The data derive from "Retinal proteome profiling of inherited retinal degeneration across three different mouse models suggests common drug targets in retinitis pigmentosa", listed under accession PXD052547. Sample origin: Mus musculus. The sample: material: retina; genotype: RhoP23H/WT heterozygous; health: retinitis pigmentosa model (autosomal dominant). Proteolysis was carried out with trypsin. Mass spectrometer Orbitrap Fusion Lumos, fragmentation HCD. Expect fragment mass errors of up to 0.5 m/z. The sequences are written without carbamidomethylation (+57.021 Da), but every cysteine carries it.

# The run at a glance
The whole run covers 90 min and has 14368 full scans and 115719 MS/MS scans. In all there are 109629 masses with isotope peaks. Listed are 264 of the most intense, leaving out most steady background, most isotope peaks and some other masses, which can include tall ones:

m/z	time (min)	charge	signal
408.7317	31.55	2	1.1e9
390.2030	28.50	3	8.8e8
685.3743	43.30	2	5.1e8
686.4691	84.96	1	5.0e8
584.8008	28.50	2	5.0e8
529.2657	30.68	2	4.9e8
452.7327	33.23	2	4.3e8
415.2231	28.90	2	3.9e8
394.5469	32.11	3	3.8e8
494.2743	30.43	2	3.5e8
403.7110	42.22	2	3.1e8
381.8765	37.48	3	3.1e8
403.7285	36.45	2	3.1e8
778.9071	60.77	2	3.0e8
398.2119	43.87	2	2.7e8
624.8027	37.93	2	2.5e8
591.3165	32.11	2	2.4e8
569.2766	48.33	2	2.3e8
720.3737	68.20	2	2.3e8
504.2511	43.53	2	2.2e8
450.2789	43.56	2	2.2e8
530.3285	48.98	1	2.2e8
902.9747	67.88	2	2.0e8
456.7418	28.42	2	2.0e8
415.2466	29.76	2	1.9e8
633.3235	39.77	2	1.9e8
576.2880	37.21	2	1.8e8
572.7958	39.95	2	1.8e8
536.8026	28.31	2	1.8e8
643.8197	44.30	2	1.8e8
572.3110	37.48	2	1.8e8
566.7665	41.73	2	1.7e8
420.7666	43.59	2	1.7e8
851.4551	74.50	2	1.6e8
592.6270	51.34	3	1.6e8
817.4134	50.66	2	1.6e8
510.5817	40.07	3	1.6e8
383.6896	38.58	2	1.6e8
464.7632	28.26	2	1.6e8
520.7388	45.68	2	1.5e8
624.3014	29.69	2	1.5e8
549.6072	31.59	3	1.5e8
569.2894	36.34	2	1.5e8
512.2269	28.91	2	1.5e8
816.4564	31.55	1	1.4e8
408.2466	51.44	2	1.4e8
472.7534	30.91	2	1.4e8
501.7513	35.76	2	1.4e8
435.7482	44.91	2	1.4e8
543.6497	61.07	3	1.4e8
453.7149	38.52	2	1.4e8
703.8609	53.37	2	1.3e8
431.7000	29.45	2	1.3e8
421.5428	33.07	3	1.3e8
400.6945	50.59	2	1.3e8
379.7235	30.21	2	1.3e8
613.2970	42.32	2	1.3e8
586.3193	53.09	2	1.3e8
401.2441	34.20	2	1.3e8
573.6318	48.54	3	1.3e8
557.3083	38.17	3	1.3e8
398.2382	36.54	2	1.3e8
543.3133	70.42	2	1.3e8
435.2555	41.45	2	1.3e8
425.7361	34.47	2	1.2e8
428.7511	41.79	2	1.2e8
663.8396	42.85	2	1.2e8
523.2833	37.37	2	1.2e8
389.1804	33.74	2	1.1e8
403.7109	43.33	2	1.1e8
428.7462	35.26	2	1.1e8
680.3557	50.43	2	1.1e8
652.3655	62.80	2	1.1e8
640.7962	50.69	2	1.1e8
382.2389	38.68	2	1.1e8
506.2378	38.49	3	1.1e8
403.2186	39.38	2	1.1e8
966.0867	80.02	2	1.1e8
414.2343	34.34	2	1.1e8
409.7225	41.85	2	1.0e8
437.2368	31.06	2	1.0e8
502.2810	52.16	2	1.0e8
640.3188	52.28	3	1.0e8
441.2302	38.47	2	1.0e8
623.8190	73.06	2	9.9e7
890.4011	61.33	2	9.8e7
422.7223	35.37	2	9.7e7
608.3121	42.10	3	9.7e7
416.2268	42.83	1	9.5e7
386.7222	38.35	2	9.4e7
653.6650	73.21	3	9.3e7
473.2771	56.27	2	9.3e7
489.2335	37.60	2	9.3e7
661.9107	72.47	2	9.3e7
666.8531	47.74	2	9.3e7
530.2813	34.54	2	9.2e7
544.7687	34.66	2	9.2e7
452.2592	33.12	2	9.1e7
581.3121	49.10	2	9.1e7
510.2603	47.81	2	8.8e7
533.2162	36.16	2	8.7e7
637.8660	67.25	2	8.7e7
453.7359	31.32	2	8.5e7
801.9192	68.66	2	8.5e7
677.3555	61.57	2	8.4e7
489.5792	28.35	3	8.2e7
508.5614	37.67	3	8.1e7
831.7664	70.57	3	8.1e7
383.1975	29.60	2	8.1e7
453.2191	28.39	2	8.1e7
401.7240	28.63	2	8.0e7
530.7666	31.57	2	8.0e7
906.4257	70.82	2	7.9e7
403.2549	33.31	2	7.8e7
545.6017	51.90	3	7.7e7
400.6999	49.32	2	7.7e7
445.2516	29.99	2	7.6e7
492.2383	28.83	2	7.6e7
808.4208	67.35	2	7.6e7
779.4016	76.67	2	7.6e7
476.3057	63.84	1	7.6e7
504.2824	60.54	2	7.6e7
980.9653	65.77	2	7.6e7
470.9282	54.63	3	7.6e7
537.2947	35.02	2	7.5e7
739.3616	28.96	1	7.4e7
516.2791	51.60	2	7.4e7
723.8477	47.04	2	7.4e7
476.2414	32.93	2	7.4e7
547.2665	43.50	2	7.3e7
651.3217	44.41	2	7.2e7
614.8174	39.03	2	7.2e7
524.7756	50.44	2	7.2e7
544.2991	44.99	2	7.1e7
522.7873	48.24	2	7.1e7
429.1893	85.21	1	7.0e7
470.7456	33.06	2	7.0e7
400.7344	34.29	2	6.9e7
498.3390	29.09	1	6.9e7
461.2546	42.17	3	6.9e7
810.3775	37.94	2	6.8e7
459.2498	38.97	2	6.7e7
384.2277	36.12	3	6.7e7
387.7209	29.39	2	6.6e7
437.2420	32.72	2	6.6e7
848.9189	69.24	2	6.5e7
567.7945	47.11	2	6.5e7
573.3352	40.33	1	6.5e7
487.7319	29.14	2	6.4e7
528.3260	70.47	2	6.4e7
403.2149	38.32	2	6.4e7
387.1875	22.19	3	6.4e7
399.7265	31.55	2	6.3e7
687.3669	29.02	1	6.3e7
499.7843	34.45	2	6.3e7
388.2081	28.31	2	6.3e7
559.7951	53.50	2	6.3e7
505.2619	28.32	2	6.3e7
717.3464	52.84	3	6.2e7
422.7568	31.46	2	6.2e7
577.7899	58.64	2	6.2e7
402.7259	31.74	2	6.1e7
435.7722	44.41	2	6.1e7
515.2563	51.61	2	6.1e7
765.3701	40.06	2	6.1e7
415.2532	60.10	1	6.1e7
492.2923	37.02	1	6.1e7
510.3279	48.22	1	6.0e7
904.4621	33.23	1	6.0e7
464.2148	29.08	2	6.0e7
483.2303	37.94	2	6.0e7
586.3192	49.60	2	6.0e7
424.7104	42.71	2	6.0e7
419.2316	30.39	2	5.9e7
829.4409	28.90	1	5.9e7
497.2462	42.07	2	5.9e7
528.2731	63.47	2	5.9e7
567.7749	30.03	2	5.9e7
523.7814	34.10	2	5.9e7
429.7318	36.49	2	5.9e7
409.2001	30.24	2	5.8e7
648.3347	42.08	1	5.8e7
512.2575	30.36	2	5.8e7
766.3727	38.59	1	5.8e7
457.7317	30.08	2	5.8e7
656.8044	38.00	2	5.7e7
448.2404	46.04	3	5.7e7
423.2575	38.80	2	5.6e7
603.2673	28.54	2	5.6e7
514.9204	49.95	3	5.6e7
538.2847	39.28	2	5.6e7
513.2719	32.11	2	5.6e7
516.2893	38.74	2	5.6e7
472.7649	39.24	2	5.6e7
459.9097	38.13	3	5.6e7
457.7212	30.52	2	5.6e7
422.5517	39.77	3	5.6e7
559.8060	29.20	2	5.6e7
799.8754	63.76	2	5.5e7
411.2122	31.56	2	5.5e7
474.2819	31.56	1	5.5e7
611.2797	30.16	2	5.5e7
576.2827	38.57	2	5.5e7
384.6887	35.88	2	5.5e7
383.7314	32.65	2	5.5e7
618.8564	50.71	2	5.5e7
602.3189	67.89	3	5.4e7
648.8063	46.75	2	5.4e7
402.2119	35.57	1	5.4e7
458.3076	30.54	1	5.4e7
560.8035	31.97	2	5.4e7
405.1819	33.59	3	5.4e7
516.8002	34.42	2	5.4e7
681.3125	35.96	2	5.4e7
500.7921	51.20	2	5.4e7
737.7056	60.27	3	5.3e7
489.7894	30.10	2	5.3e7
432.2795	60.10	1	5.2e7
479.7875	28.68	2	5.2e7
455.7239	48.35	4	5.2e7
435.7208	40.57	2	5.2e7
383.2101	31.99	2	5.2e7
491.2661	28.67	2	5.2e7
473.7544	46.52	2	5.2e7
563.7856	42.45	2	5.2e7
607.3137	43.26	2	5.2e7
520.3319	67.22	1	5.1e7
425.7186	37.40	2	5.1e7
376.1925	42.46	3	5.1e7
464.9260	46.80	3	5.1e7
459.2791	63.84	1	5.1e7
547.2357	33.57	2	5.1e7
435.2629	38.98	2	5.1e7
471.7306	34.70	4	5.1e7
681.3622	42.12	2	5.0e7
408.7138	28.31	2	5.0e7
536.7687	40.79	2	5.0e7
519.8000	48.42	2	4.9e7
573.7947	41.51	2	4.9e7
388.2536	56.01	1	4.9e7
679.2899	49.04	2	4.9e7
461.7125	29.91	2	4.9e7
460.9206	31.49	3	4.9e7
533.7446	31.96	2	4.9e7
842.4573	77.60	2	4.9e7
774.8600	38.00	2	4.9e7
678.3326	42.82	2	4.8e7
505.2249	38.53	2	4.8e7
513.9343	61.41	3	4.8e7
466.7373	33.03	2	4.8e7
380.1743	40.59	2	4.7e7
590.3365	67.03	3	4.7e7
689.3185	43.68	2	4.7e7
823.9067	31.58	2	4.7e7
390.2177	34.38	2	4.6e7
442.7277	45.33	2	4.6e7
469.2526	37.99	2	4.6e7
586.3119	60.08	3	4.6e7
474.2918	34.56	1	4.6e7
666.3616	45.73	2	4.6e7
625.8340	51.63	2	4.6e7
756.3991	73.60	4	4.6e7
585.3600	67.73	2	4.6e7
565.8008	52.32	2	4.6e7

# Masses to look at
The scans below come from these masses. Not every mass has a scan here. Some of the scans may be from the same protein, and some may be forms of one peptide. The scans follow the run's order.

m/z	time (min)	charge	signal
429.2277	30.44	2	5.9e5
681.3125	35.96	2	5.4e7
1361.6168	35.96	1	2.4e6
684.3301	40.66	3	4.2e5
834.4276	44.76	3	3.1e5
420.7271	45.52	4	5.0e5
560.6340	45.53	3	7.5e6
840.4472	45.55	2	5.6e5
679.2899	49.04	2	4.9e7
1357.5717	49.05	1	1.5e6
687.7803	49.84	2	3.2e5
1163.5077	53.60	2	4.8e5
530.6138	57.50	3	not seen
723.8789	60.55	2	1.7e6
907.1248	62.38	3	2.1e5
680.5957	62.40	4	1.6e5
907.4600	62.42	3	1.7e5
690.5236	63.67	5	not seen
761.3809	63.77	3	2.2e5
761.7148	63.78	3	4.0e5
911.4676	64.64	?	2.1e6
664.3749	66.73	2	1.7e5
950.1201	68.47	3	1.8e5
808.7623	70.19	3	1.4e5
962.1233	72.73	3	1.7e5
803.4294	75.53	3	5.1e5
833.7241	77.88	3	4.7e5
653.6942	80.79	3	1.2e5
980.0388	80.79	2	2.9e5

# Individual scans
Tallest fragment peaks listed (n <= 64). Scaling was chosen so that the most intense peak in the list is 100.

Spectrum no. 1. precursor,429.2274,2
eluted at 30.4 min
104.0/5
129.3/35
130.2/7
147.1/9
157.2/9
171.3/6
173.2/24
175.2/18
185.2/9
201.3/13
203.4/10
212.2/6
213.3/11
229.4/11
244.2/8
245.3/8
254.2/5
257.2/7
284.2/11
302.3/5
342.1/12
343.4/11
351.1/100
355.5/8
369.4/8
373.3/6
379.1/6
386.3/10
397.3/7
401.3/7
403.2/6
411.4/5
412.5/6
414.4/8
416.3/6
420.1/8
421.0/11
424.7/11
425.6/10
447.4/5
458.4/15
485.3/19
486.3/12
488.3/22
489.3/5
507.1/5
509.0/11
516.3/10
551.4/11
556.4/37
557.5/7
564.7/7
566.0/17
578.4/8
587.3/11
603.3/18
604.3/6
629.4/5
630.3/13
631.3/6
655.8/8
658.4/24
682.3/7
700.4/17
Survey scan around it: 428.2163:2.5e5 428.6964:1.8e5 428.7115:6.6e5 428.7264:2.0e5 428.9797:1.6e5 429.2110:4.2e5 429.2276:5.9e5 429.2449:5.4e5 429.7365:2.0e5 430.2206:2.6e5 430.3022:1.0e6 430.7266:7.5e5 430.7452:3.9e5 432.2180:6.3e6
Interpreted peaks: 556.4 [y6], 485.3 [y5], 175.2 [y1], 284.2 [b3-H2O], 343.4 [y3], 157.2 [y1-H2O], 185.2 [b2-H2O], 414.4 [y4], 557.5 [y6 isotope], 397.3 [y4-NH3], 373.3 [b4], 302.3 [b3]
Suggested sequence: DSVAAAPAR
P(correct): 0.99

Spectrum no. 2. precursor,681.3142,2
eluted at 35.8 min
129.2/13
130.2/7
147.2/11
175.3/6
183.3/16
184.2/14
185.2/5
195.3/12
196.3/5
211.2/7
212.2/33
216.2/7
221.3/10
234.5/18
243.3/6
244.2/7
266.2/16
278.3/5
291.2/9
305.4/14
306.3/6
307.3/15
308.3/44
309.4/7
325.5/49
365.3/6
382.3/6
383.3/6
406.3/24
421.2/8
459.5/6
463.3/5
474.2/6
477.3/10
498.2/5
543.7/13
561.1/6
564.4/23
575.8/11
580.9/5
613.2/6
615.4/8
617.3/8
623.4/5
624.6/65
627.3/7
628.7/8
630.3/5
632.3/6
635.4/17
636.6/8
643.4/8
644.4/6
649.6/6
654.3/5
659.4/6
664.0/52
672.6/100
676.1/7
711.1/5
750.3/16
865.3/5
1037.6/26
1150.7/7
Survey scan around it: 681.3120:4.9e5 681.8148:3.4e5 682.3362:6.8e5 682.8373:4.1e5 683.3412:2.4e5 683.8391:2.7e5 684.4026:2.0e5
Interpreted peaks: 672.6 [parent-H2O 2+], 624.6 [y13 2+], 325.5 [b3], 308.3 [b3-NH3], 212.2 [b2], 1037.6 [y11], 406.3 [y4], 564.4 [y6], 234.5 [y2], 635.4 [y7], 750.3 [y8], 307.3 [b3-H2O], 305.4 [y3], 129.2 [y1-H2O], 195.3 [b2-NH3], 575.8 [y12 2+], 147.2 [y1], 477.3 [y5], 615.4 [y13-H2O 2+], 216.2 [y2-H2O], 1150.7 [y12], 365.3 [b4-NH3], 382.3 [b4]
Suggested sequence: NPLGDDDASATASK
P(correct): 0.99

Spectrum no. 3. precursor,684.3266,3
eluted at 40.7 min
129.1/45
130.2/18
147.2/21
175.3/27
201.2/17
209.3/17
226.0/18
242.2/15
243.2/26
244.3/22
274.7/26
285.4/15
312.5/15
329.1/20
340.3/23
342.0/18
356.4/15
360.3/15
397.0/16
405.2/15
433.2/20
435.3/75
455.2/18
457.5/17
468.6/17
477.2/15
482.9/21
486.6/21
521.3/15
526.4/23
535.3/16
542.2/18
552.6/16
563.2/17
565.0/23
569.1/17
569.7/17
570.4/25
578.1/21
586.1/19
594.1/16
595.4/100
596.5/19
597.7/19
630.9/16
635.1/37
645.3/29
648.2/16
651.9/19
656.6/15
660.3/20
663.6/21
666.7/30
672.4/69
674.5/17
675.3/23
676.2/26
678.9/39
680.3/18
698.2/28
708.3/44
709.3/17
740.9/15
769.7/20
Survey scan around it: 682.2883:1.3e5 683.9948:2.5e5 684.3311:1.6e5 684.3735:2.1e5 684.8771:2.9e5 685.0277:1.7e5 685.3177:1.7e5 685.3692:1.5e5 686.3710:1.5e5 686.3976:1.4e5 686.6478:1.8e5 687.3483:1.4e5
Interpreted peaks: 595.4 [y4], 435.3 [y3], 129.1 [y1-H2O], 708.3 [y5], 243.2 [b2], 570.4 [b5], 526.4 [y8 2+], 147.2 [y1], 596.5 [y4 isotope], 709.3 [y5 isotope], 740.9 [y12 2+]
Suggested sequence: NKDVLQAETSQQLCCQK via the M+1 peak
P(correct): 0.80
Next best: other (prob. 0.20)

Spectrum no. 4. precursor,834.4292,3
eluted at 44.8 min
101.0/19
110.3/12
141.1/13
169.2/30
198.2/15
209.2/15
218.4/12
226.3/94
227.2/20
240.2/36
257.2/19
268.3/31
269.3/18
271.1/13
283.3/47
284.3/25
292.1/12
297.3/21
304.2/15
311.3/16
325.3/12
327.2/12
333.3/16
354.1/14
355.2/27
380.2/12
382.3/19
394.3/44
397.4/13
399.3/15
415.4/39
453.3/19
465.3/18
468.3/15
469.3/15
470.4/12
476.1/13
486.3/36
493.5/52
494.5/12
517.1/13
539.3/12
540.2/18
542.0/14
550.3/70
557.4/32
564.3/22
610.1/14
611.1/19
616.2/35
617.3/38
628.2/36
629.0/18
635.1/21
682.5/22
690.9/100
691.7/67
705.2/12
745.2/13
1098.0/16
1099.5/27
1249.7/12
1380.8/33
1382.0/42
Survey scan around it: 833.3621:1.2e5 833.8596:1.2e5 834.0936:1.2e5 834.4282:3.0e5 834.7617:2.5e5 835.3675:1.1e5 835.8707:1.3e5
Interpreted peaks: 690.9 [y13 2+], 550.3 [y16 3+], 415.4 [b4], 628.2 [b7], 486.3 [b5], 1380.8 [y13], 557.4 [b6], 355.2 [y3], 468.3 [b5-H2O], 141.1 [b2-H2O], 397.4 [b4-H2O], 110.3 [imm H], 539.3 [b6-H2O]
Suggested sequence: ASQQAAAPQPAVPGQPQQGSFVAHK via the M+1 peak
P(correct): 0.40
Next best: ASQQAAAPQPAVPGQPQQ[Deamidated]GSFVAHK (prob. 0.25); ASQQAAAPQPAVPGQPQ[Deamidated]QGSFVAHK (prob. 0.25)

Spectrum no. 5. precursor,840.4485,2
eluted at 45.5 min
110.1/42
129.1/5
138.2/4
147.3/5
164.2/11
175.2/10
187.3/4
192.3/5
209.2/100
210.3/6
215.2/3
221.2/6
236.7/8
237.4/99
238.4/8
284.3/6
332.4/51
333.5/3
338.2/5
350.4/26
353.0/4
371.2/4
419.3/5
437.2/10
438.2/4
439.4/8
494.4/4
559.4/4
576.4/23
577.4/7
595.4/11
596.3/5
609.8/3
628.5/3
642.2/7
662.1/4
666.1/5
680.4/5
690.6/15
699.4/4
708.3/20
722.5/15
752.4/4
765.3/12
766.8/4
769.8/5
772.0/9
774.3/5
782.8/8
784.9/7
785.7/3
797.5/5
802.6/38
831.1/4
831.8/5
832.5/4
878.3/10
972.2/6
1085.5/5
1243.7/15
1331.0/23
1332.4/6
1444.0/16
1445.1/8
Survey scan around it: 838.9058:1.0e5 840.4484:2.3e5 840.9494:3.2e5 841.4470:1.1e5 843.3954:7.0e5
Interpreted peaks: 209.2 [a2], 237.4 [b2], 332.4 [b3-H2O], 802.6 [y6], 350.4 [b3], 1331.0 [y12], 576.4 [y4], 708.3 [b7], 1444.0 [y13], 722.5 [y13 2+], 690.6 [b7-H2O], 1243.7 [y11], 765.3 [b8], 595.4 [b6], 175.2 [y1], 437.2 [b4], 772.0 [y14 2+], 1445.1 [y13 isotope], 439.4 [y3], 419.3 [b4-H2O], 1085.5 [y9], 338.2 [y2], 596.3 [b6 isotope], 666.1 [y12 2+], 494.4 [b5], 559.4 [y4-NH3], 438.2 [b4 isotope]
Suggested sequence: HVLSGTLGIPEHTYR
P(correct): 0.99

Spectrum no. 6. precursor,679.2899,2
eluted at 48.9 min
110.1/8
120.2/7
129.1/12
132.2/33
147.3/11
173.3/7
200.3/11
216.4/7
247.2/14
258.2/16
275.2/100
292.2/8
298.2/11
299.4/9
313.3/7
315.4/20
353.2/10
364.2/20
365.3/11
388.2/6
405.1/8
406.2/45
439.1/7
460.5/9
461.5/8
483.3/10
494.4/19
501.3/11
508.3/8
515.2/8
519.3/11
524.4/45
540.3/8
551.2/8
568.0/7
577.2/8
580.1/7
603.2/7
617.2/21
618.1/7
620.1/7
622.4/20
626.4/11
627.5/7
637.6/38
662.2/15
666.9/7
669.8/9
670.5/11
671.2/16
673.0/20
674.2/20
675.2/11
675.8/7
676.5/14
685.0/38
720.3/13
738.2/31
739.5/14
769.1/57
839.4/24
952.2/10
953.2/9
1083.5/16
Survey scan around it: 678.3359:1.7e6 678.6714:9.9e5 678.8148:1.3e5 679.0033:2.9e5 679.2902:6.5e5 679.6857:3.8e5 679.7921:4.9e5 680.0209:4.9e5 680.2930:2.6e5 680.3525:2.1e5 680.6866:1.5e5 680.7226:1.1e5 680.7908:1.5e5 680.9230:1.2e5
Interpreted peaks: 275.2 [b2], 406.2 [b3], 524.4 [y4], 637.6 [y5], 738.2 [y6], 839.4 [y7], 364.2 [y3], 622.4 [y10 2+], 258.2 [b2-NH3], 1083.5 [y9], 671.2 [parent-NH3 2+], 247.2 [a2], 720.3 [y6-H2O], 129.1 [y1-H2O], 519.3 [b4], 501.3 [b4-H2O], 670.5 [parent-H2O 2+], 147.3 [y1], 603.2 [b5-NH3], 388.2 [b3-H2O]
Suggested sequence: NCMLTTLCCGK
P(correct): 0.99

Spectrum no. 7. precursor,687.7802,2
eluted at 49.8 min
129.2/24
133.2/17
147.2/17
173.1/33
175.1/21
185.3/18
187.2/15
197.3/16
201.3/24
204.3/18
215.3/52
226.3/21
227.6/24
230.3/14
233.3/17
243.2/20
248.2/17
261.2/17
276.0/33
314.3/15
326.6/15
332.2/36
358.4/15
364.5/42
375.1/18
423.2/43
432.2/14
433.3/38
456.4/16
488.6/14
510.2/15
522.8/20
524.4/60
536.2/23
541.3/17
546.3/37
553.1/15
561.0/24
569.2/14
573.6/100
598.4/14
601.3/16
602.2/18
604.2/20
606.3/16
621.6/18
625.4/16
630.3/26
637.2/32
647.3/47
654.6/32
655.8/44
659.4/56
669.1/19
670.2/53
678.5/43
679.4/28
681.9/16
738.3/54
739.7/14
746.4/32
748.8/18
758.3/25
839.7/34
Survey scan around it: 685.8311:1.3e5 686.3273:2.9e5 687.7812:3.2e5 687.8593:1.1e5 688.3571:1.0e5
Compared with scan 6, the neutral mass is about 16.98 Da heavier. Shared peaks include that scan's y1, y4 and y6. Moved by the same mass: that scan's b3 to 423.2, b4 to 536.2.
Interpreted peaks: 524.4 [y4], 738.3 [y6], 678.5 [parent-H2O 2+], 423.2 [b3], 276.0 [b2], 637.2 [y5 or b5], 630.3 [y10 2+], 129.2 [y1-H2O], 536.2 [b4], 204.3 [y2], 147.2 [y1], 187.2 [y2-NH3]
Suggested sequence: N[Deamidated]CM[Oxidation]LTTLCCGK
P(correct): 0.99

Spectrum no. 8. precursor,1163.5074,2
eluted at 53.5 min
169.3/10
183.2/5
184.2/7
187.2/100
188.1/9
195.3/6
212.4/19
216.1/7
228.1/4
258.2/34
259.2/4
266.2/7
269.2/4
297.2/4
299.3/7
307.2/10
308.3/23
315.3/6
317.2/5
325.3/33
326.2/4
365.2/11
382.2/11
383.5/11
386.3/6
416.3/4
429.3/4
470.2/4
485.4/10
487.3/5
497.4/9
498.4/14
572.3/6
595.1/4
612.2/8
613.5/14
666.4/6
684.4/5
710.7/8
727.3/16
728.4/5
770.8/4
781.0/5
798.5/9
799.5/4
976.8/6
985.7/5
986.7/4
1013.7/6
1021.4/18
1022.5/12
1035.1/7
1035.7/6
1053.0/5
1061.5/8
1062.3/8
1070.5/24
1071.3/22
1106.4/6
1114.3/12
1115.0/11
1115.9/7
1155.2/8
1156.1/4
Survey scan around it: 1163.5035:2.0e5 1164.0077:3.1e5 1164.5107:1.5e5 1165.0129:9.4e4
Interpreted peaks: 187.2 [y2], 258.2 [y3], 325.3 [b3], 1070.5 [b22-H3PO4 2+ or b21 2+], 308.3 [b3-NH3], 212.4 [b2], 727.3 [b7], 365.2 [b4-NH3], 1115.0 [parent-H3PO4 2+], 382.2 [b4], 307.2 [b3-H2O], 485.4 [y5], 169.3 [y2-H2O], 497.4 [b5], 798.5 [b8], 612.2 [b6], 184.2 [a2], 1013.7 [y10-H2O], 572.3 [y6], 195.3 [b2-NH3], 728.4 [b7 isotope], 799.5 [b8 isotope], 297.2 [a3]
Suggested sequence: NPLGDDDASATAS[Phospho]KTETSQVAPA
P(correct): 0.30
Next best: NPLGDDDASATASKT[Phospho]ETSQVAPA (prob. 0.20); NPLGDDDASATASKTETS[Phospho]QVAPA (prob. 0.15); NPLGDDDASATASKTET[Phospho]SQVAPA (prob. 0.15); other (prob. 0.20)
Positional isomers that this scan does not fully resolve.

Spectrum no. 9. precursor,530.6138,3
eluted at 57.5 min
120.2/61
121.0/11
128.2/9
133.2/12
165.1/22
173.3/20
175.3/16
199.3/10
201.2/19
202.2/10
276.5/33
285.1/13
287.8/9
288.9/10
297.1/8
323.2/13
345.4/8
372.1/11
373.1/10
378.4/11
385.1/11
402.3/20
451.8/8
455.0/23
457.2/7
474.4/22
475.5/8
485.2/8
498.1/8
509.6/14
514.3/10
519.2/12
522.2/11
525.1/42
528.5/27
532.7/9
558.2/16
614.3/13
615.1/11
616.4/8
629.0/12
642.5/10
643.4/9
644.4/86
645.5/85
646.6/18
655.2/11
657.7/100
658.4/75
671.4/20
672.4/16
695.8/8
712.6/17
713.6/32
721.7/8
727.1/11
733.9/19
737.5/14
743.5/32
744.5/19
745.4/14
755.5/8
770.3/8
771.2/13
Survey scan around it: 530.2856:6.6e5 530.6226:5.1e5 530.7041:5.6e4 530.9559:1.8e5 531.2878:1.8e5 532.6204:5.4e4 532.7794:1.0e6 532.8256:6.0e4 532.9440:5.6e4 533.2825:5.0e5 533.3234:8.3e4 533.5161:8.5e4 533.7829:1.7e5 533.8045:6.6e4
Interpreted peaks: 525.1 [parent-H2O 3+], 474.4 [a5], 402.3 [y3], 201.2 [b2], 744.5 [y6], 175.3 [y1], 509.6 [y8 2+], 695.8 [y12 2+]
Suggested sequence: VTSLTACLVNQ[Deamidated]NLR
P(correct): 0.65
Next best: VTSLTACLVN[Deamidated]QNLR (prob. 0.20); VTSLTACLVNQN[Deamidated]LR (prob. 0.05)
Positional isomers that this scan does not fully resolve.

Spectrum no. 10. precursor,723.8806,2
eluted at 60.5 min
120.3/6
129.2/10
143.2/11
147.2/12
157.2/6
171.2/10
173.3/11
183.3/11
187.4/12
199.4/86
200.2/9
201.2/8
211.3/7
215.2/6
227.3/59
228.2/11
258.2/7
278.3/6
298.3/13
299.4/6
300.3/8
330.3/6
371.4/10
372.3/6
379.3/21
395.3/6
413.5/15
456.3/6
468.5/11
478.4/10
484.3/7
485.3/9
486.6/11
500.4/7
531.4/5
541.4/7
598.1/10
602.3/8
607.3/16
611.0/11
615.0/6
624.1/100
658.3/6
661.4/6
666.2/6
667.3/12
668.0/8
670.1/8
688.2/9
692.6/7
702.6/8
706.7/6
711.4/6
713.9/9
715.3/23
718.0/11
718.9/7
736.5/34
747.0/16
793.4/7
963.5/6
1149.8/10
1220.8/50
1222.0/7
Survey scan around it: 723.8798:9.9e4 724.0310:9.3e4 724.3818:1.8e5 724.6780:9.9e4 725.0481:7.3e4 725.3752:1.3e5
Interpreted peaks: 199.4 [a2], 227.3 [b2], 1220.8 [y11], 736.5 [y6], 715.3 [parent-H2O 2+], 379.3 [y3], 607.3 [y5], 413.5 [b4], 298.3 [b3], 147.2 [y1], 611.0 [y11 2+], 1149.8 [y10], 478.4 [y4], 129.2 [y1-H2O], 484.3 [b5], 711.4 [b7], 456.3 [a5], 395.3 [b4-H2O], 963.5 [y8], 278.3 [y2]
Suggested sequence: LLADANLEEVTMK
P(correct): 0.99

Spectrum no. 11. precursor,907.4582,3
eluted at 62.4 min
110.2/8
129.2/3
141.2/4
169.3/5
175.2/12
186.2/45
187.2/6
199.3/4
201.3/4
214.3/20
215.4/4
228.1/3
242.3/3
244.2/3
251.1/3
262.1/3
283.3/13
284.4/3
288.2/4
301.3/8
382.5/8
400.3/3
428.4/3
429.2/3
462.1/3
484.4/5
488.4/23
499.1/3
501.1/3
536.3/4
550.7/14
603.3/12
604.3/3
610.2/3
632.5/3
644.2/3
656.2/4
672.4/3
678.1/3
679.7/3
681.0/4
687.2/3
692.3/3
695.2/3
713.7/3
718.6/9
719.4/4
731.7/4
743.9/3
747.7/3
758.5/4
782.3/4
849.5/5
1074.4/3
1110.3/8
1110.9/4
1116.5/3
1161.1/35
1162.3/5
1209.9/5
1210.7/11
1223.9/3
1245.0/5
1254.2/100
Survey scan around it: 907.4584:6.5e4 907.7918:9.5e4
Interpreted peaks: 186.2 [a2], 1161.1 [y22 2+], 488.4 [y4], 214.3 [b2], 550.7 [y9 2+], 283.3 [b3-H2O], 175.2 [y1], 603.3 [y5], 718.6 [y6], 382.5 [b4-H2O], 110.2 [imm H], 301.3 [b3], 1110.3 [y21 2+], 849.5 [y7], 484.4 [b5-NH3], 288.2 [y2], 719.4 [y6 isotope], 400.3 [b4], 604.3 [y5 isotope]
Suggested sequence: NVSVTAYRPLGGSGGGFHLMDDTVIR via the M+1 peak
P(correct): 0.30
Next best: other (prob. 0.70)

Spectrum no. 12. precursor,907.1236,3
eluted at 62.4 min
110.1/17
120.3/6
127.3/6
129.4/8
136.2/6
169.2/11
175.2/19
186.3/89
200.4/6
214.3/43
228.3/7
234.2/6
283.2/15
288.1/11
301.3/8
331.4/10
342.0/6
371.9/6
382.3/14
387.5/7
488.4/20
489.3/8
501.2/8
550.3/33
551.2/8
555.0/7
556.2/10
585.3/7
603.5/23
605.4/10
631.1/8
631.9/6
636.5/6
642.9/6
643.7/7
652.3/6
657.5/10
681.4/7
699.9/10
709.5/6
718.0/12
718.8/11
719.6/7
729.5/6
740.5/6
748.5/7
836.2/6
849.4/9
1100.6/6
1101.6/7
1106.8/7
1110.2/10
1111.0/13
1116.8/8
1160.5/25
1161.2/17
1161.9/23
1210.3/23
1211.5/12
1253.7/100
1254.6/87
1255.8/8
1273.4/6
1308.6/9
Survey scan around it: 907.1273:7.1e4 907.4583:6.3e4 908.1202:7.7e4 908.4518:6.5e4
Interpreted peaks: 1253.7 [y24 2+], 186.3 [a2], 214.3 [b2], 550.3 [y9 2+], 1160.5 [y22 2+], 1210.3 [y23 2+], 603.5 [y5], 488.4 [y4], 175.2 [y1], 110.1 [imm H], 283.2 [b3-H2O], 382.3 [b4-H2O], 288.1 [y2], 699.9 [b15-H2O 2+], 1110.2 [y21 2+], 849.4 [y7], 1116.8 [b22 2+], 489.3 [y4 isotope], 501.2 [b5], 301.3 [b3], 1101.6 [b10], 120.3 [imm F], 836.2 [y24 3+], 642.9 [b13-H2O 2+], 1273.4 [b25 2+], 136.2 [imm Y]
Suggested sequence: NVSVTAYRPLGGSGGGFHLMDDTVIR
P(correct): 0.99

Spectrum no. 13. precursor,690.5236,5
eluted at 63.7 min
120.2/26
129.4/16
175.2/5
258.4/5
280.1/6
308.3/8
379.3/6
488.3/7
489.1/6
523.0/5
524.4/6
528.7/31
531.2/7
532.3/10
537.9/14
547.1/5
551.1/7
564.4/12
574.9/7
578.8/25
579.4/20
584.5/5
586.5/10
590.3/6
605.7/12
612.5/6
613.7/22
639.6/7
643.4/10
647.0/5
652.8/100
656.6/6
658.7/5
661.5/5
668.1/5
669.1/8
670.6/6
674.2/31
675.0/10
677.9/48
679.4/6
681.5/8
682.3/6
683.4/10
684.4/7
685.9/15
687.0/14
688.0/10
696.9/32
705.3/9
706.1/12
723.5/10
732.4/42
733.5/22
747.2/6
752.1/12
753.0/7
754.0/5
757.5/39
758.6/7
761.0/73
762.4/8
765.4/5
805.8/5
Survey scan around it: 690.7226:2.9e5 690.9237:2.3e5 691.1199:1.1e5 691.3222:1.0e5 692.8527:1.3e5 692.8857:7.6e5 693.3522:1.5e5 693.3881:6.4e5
Interpreted peaks: 652.8 [y11 2+], 761.0 [b13 2+], 732.4 [y12 2+], 757.5 [y6], 696.9 [b12 2+], 528.7 [y9 2+], 120.2 [imm F], 578.8 [y10 2+], 613.7 [b16 3+], 605.7 [y15 3+], 564.4 [b15 3+], 532.3 [b9 2+], 531.2 [y4], 758.6 [y6 isotope], 175.2 [y1]
Suggested sequence: EGSSHNWQHITDQIGM[Oxidation]FCFTGLKPEQVER via the M+1 peak
P(correct): 0.85
Next best: other (prob. 0.15)

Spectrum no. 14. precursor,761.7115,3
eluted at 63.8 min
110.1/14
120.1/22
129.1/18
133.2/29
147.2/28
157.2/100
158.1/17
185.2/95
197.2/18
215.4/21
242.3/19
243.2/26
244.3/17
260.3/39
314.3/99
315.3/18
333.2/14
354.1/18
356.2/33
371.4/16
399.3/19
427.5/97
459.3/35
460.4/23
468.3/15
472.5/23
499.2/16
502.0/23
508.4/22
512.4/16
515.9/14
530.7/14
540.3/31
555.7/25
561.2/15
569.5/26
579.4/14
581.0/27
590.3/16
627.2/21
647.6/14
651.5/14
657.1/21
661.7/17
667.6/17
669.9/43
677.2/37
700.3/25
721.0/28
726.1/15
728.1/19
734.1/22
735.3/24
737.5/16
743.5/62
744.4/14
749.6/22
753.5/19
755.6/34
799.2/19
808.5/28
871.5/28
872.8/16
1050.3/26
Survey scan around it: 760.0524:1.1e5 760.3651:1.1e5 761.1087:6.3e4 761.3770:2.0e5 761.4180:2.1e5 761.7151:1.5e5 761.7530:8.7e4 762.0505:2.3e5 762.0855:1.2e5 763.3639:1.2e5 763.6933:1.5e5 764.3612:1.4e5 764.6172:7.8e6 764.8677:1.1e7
Interpreted peaks: 157.2 [a2], 314.3 [b3], 185.2 [b2], 260.3 [y2], 755.6 [b13 2+], 540.3 [b5], 147.2 [y1], 871.5 [y8], 808.5 [y14 2+], 1050.3 [y18 2+], 569.5 [y10 2+], 243.2 [y2-NH3], 460.4 [y4], 120.1 [imm F], 242.3 [y2-H2O], 872.8 [y15 2+], 110.1 [imm H]
Suggested sequence: AIELLQEFSDQ[Deamidated]HPENAAEIK
P(correct): 0.35
Next best: AIELLQEFSDQHPENAAEIK via the M+1 peak (prob. 0.35); AIELLQ[Deamidated]EFSDQHPENAAEIK (prob. 0.15); AIELLQEFSDQHPEN[Deamidated]AAEIK (prob. 0.10)

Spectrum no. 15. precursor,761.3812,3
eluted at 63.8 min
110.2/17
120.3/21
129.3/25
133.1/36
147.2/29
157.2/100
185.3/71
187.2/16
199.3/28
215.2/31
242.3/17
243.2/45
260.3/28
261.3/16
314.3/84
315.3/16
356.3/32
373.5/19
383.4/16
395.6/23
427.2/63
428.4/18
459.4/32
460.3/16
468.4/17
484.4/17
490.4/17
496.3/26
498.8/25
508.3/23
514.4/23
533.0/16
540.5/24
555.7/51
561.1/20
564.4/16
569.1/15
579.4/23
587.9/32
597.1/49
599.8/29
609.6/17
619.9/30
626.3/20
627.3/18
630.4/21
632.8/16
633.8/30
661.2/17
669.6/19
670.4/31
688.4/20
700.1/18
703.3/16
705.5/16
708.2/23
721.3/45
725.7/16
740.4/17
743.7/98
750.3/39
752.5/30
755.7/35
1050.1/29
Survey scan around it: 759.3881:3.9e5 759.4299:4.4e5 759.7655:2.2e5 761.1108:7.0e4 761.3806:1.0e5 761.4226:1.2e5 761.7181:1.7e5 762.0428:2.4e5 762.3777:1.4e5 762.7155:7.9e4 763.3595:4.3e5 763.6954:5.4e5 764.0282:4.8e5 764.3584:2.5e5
Interpreted peaks: 157.2 [a2], 743.7 [y13 2+], 314.3 [b3], 185.3 [b2], 427.2 [b4], 755.7 [parent-H2O 3+], 147.2 [y1], 260.3 [y2], 540.5 [b5], 514.4 [y5-NH3], 120.3 [imm F], 626.3 [y11 2+], 428.4 [b4 isotope], 110.2 [imm H], 569.1 [y10 2+]
Suggested sequence: AIELLQEFSDQHPENAAEIK
P(correct): 0.99

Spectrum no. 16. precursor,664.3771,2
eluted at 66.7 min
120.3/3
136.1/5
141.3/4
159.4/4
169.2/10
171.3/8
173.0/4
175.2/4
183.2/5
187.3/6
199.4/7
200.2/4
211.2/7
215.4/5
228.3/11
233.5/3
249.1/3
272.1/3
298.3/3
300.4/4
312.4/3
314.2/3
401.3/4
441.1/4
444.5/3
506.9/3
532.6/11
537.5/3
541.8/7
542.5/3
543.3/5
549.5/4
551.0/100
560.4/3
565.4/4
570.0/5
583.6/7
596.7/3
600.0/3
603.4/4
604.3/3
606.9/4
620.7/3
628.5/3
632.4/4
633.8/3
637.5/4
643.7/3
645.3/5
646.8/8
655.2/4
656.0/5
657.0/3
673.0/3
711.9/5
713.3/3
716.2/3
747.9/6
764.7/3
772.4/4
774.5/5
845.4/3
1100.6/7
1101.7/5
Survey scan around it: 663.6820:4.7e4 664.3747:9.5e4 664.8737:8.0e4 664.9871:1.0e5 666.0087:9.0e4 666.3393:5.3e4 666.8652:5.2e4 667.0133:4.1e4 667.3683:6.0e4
Interpreted peaks: 551.0 [y10 2+], 228.3 [b2], 532.6 [y4], 211.2 [b2-NH3], 1100.6 [y10], 1101.7 [y10 isotope], 774.5 [y6], 645.3 [y5], 401.3 [y3], 175.2 [y1], 845.4 [y7]
Suggested sequence: LNPASAEIMLLR
P(correct): 0.99

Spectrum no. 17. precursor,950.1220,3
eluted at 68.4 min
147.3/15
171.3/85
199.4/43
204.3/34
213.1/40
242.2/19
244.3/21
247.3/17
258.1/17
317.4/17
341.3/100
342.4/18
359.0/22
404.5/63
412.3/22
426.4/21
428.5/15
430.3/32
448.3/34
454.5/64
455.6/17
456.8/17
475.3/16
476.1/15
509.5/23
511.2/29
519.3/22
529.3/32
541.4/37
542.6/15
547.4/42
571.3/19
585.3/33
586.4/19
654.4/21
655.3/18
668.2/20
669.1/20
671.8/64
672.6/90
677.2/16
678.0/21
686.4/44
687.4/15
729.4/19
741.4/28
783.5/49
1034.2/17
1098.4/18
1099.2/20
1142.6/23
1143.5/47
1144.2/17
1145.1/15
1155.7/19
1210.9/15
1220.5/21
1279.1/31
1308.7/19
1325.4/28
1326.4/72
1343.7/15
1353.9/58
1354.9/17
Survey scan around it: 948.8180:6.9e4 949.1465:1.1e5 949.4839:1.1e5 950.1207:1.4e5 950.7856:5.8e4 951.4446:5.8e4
Interpreted peaks: 341.3 [y3], 171.3 [y3 2+], 783.5 [y7], 1143.5 [y19 2+], 686.4 [b7-H2O], 204.3 [y2], 147.3 [y1], 428.5 [y4]
Suggested sequence: ISCKASGYTFTDYNMHWVKQSHGK via the M+3 peak
P(correct): 0.35
Next best: other (prob. 0.65)

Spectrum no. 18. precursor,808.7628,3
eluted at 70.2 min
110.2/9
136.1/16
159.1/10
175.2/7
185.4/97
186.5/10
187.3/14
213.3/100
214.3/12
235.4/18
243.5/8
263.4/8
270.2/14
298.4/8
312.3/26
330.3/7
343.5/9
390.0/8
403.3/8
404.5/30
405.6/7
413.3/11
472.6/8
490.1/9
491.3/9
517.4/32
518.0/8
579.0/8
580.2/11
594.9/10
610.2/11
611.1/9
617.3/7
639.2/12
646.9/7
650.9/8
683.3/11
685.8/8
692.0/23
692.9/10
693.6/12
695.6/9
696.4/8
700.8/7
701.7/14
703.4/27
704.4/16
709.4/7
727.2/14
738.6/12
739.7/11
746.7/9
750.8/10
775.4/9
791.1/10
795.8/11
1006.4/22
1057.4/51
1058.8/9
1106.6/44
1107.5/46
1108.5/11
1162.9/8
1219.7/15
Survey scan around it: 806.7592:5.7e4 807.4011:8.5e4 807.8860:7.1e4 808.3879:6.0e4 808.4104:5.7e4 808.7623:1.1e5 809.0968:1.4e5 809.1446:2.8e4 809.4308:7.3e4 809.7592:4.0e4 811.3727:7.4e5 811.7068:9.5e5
Interpreted peaks: 213.3 [b2], 185.4 [a2], 1057.4 [y19 2+], 1106.6 [y20 2+], 517.4 [y4], 404.5 [y3], 703.4 [y5], 312.3 [b3], 1006.4 [y18 2+], 704.4 [y5 isotope], 413.3 [b4], 159.1 [imm W], 110.2 [imm H], 405.6 [y3 isotope], 175.2 [y1]
Suggested sequence: VLVTSVPHAM[Oxidation]TGGDVLQWITQR
P(correct): 0.99

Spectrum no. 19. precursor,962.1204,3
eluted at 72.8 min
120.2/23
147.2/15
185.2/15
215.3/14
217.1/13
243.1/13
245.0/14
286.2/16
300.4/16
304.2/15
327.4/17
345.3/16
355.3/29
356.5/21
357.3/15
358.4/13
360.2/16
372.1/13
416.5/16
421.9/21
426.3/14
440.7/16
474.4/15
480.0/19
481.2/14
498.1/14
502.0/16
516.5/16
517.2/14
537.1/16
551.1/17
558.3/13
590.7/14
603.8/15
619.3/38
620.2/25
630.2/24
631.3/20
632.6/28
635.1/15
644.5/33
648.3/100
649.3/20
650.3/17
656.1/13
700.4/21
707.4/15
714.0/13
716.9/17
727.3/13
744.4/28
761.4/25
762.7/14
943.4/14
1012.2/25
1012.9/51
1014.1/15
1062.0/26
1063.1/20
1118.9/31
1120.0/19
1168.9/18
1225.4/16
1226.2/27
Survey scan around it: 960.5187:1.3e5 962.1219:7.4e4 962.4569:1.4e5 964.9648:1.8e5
Interpreted peaks: 648.3 [y5], 1012.9 [y16 2+], 1118.9 [b19 2+ or y18 2+], 1062.0 [y17 2+], 761.4 [y6], 630.2 [y5-H2O], 120.2 [imm F], 551.1 [y4], 1225.4 [y20 2+], 147.2 [y1], 304.2 [b3], 707.4 [b13-H2O 2+]
Suggested sequence: SSEMN[Deamidated]VLVPQDDDYREFPIPEQFK
P(correct): 0.80
Next best: other (prob. 0.20)

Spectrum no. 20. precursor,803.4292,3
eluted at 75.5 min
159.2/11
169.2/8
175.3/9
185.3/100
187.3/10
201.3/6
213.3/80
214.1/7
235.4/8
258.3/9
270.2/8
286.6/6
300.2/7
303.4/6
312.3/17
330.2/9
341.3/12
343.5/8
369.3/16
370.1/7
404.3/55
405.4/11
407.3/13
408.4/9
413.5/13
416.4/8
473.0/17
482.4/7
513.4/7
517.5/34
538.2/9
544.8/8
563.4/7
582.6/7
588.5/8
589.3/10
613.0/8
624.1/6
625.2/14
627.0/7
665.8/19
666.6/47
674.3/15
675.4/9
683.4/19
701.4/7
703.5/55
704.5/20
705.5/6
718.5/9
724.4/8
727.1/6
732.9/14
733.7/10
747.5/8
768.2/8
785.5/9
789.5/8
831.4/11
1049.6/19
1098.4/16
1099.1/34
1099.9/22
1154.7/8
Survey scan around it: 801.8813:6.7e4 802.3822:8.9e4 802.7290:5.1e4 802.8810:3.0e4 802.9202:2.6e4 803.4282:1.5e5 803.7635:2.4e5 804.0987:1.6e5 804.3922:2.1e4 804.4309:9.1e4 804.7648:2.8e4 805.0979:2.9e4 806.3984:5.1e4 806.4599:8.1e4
Relative to scan 18, the neutral mass is about 16.00 Da lighter. Recurring here: scan 18's b2, b3, b4, y1, y3, y4 and y5.
Interpreted peaks: 185.3 [a2], 213.3 [b2], 703.5 [y5], 404.3 [y3], 517.5 [y4], 704.5 [y5 isotope], 683.4 [b14 2+], 312.3 [b3], 473.0 [y7 2+], 732.9 [b15 2+ or y20 3+], 413.5 [b4], 405.4 [y3 isotope], 831.4 [y6], 159.2 [imm W], 175.3 [y1], 416.4 [y6 2+], 588.5 [b12-H2O 2+], 789.5 [b16 2+], 482.4 [b5-H2O]
Suggested sequence: VLVTSVPHAMTGGDVLQWITQR
P(correct): 0.99

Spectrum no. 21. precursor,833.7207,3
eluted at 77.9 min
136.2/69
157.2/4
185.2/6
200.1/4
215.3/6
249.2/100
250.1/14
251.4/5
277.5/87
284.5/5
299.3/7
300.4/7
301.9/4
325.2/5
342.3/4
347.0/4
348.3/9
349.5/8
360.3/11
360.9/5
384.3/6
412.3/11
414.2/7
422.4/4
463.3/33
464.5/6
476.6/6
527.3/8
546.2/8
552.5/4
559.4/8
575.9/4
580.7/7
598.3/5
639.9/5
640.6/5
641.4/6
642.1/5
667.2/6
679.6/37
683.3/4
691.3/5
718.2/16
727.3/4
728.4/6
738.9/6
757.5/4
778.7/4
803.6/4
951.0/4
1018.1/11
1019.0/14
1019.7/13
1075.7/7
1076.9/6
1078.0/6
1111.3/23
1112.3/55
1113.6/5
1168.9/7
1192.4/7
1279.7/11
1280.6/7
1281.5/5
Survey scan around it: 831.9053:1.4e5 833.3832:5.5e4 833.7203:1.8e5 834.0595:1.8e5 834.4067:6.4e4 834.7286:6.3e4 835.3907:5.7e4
Interpreted peaks: 249.2 [a2], 136.2 [imm Y], 1112.3 [y19 2+], 463.3 [b4], 718.2 [y18 3+], 1019.0 [y17 2+], 360.3 [y3], 1279.7 [y10], 348.3 [b3], 1280.6 [y10 isotope], 1168.9 [y20 2+], 464.5 [b4 isotope], 640.6 [y10 2+], 422.4 [y6 2+], 157.2 [y1-H2O], 552.5 [b10-H2O 2+]
Suggested sequence: YLADPSN[Deamidated]LFVVSSDFCHWGQR
P(correct): 0.75
Next best: YLADPSNLFVVSSDFCHWGQR via the M+1 peak (prob. 0.15)
Either deamidation, or the instrument picked a heavier isotope.

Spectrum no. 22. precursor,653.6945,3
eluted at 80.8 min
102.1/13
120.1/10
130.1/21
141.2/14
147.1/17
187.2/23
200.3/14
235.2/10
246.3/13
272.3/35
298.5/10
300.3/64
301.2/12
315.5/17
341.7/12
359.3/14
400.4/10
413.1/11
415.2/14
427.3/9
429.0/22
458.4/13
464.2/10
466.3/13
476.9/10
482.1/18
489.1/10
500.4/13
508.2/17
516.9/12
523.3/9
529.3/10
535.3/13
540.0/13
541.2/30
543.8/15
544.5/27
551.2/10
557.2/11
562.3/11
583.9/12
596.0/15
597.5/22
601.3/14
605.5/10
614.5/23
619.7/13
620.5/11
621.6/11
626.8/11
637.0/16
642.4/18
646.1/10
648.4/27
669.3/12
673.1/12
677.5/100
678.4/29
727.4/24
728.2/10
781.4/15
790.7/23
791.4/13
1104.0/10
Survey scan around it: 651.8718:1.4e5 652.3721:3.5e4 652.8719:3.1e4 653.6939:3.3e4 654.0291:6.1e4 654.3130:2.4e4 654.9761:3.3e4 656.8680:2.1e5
Interpreted peaks: 677.5 [y6], 300.3 [b2], 272.3 [a2], 678.4 [y6 isotope], 727.4 [b6 or b13 2+], 614.5 [b5], 130.1 [y1-NH3], 147.1 [y1], 359.3 [y3], 246.3 [y2], 500.4 [b4], 516.9 [y9 2+], 413.1 [b3], 464.2 [b8 2+], 120.1 [imm F]
Suggested sequence: LWISNLEAQNLGNFIVK
P(correct): 0.99

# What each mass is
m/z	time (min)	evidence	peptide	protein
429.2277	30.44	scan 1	DSVAAAPAR	Hook1
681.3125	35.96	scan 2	NPLGDDDASATASK	Rho
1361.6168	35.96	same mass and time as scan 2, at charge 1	NPLGDDDASATASK	Rho
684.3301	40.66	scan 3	NKDVLQAETSQQLCCQK via the M+1 peak (uncertain)	Snx6, if the peptide is right
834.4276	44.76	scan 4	ASQQAAAPQPAVPGQPQQGSFVAHK via the M+1 peak (modification uncertain)	Zc3h18
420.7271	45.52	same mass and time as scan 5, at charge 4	HVLSGTLGIPEHTYR	Thy1
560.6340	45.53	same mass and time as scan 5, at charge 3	HVLSGTLGIPEHTYR	Thy1
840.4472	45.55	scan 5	HVLSGTLGIPEHTYR	Thy1
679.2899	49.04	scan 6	NCMLTTLCCGK	Rho
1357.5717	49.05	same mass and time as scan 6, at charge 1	NCMLTTLCCGK	Rho
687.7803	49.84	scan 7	N[Deamidated]CM[Oxidation]LTTLCCGK	Rho
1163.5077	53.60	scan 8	NPLGDDDASATAS[Phospho]KTETSQVAPA (site uncertain)	Rho
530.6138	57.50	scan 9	VTSLTACLVNQ[Deamidated]NLR (site uncertain)	Thy1
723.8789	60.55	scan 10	LLADANLEEVTMK	Dek
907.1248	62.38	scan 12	NVSVTAYRPLGGSGGGFHLMDDTVIR	Akr1e2
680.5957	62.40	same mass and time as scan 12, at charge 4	NVSVTAYRPLGGSGGGFHLMDDTVIR	Akr1e2
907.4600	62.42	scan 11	NVSVTAYRPLGGSGGGFHLMDDTVIR via the M+1 peak (only a guess)	Akr1e2, if the peptide is right
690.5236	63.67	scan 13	EGSSHNWQHITDQIGM[Oxidation]FCFTGLKPEQVER via the M+1 peak	Got2
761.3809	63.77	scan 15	AIELLQEFSDQHPENAAEIK	Srp72
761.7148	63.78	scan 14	AIELLQEFSDQ[Deamidated]HPENAAEIK (modification uncertain)	Srp72
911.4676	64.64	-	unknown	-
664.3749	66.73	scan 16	LNPASAEIMLLR	Hook1
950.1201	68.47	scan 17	ISCKASGYTFTDYNMHWVKQSHGK via the M+3 peak (only a guess)	-
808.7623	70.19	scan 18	VLVTSVPHAM[Oxidation]TGGDVLQWITQR	Rgs9
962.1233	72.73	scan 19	SSEMN[Deamidated]VLVPQDDDYREFPIPEQFK (uncertain)	Cap2, if the peptide is right
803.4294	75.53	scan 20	VLVTSVPHAMTGGDVLQWITQR	Rgs9
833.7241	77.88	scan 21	YLADPSN[Deamidated]LFVVSSDFCHWGQR (uncertain)	Memo1
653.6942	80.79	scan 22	LWISNLEAQNLGNFIVK	Rgs9
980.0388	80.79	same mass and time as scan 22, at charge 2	LWISNLEAQNLGNFIVK	Rgs9

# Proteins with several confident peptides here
- Scans 1 and 16: 2 peptides of Protein Hook homolog 1 (Hook1, Q8BIL5). These scans cover residues 624-635 and 694-702 of its 728 residues.
- Scans 2, 6, 7 and 8: 3 peptides of Rhodopsin (Rho, P15409). These scans cover residues 315-348 of its 348 residues.
- Scans 5 and 9: 2 peptides of Thy-1 membrane glycoprotein (Thy1, P01831). These scans cover residues 22-35 and 62-76 of its 162 residues.
- Scans 18, 20 and 22: 2 peptides of Regulator of G-protein signaling 9 (Rgs9, O54828). These scans cover residues 41-79 of its 675 residues.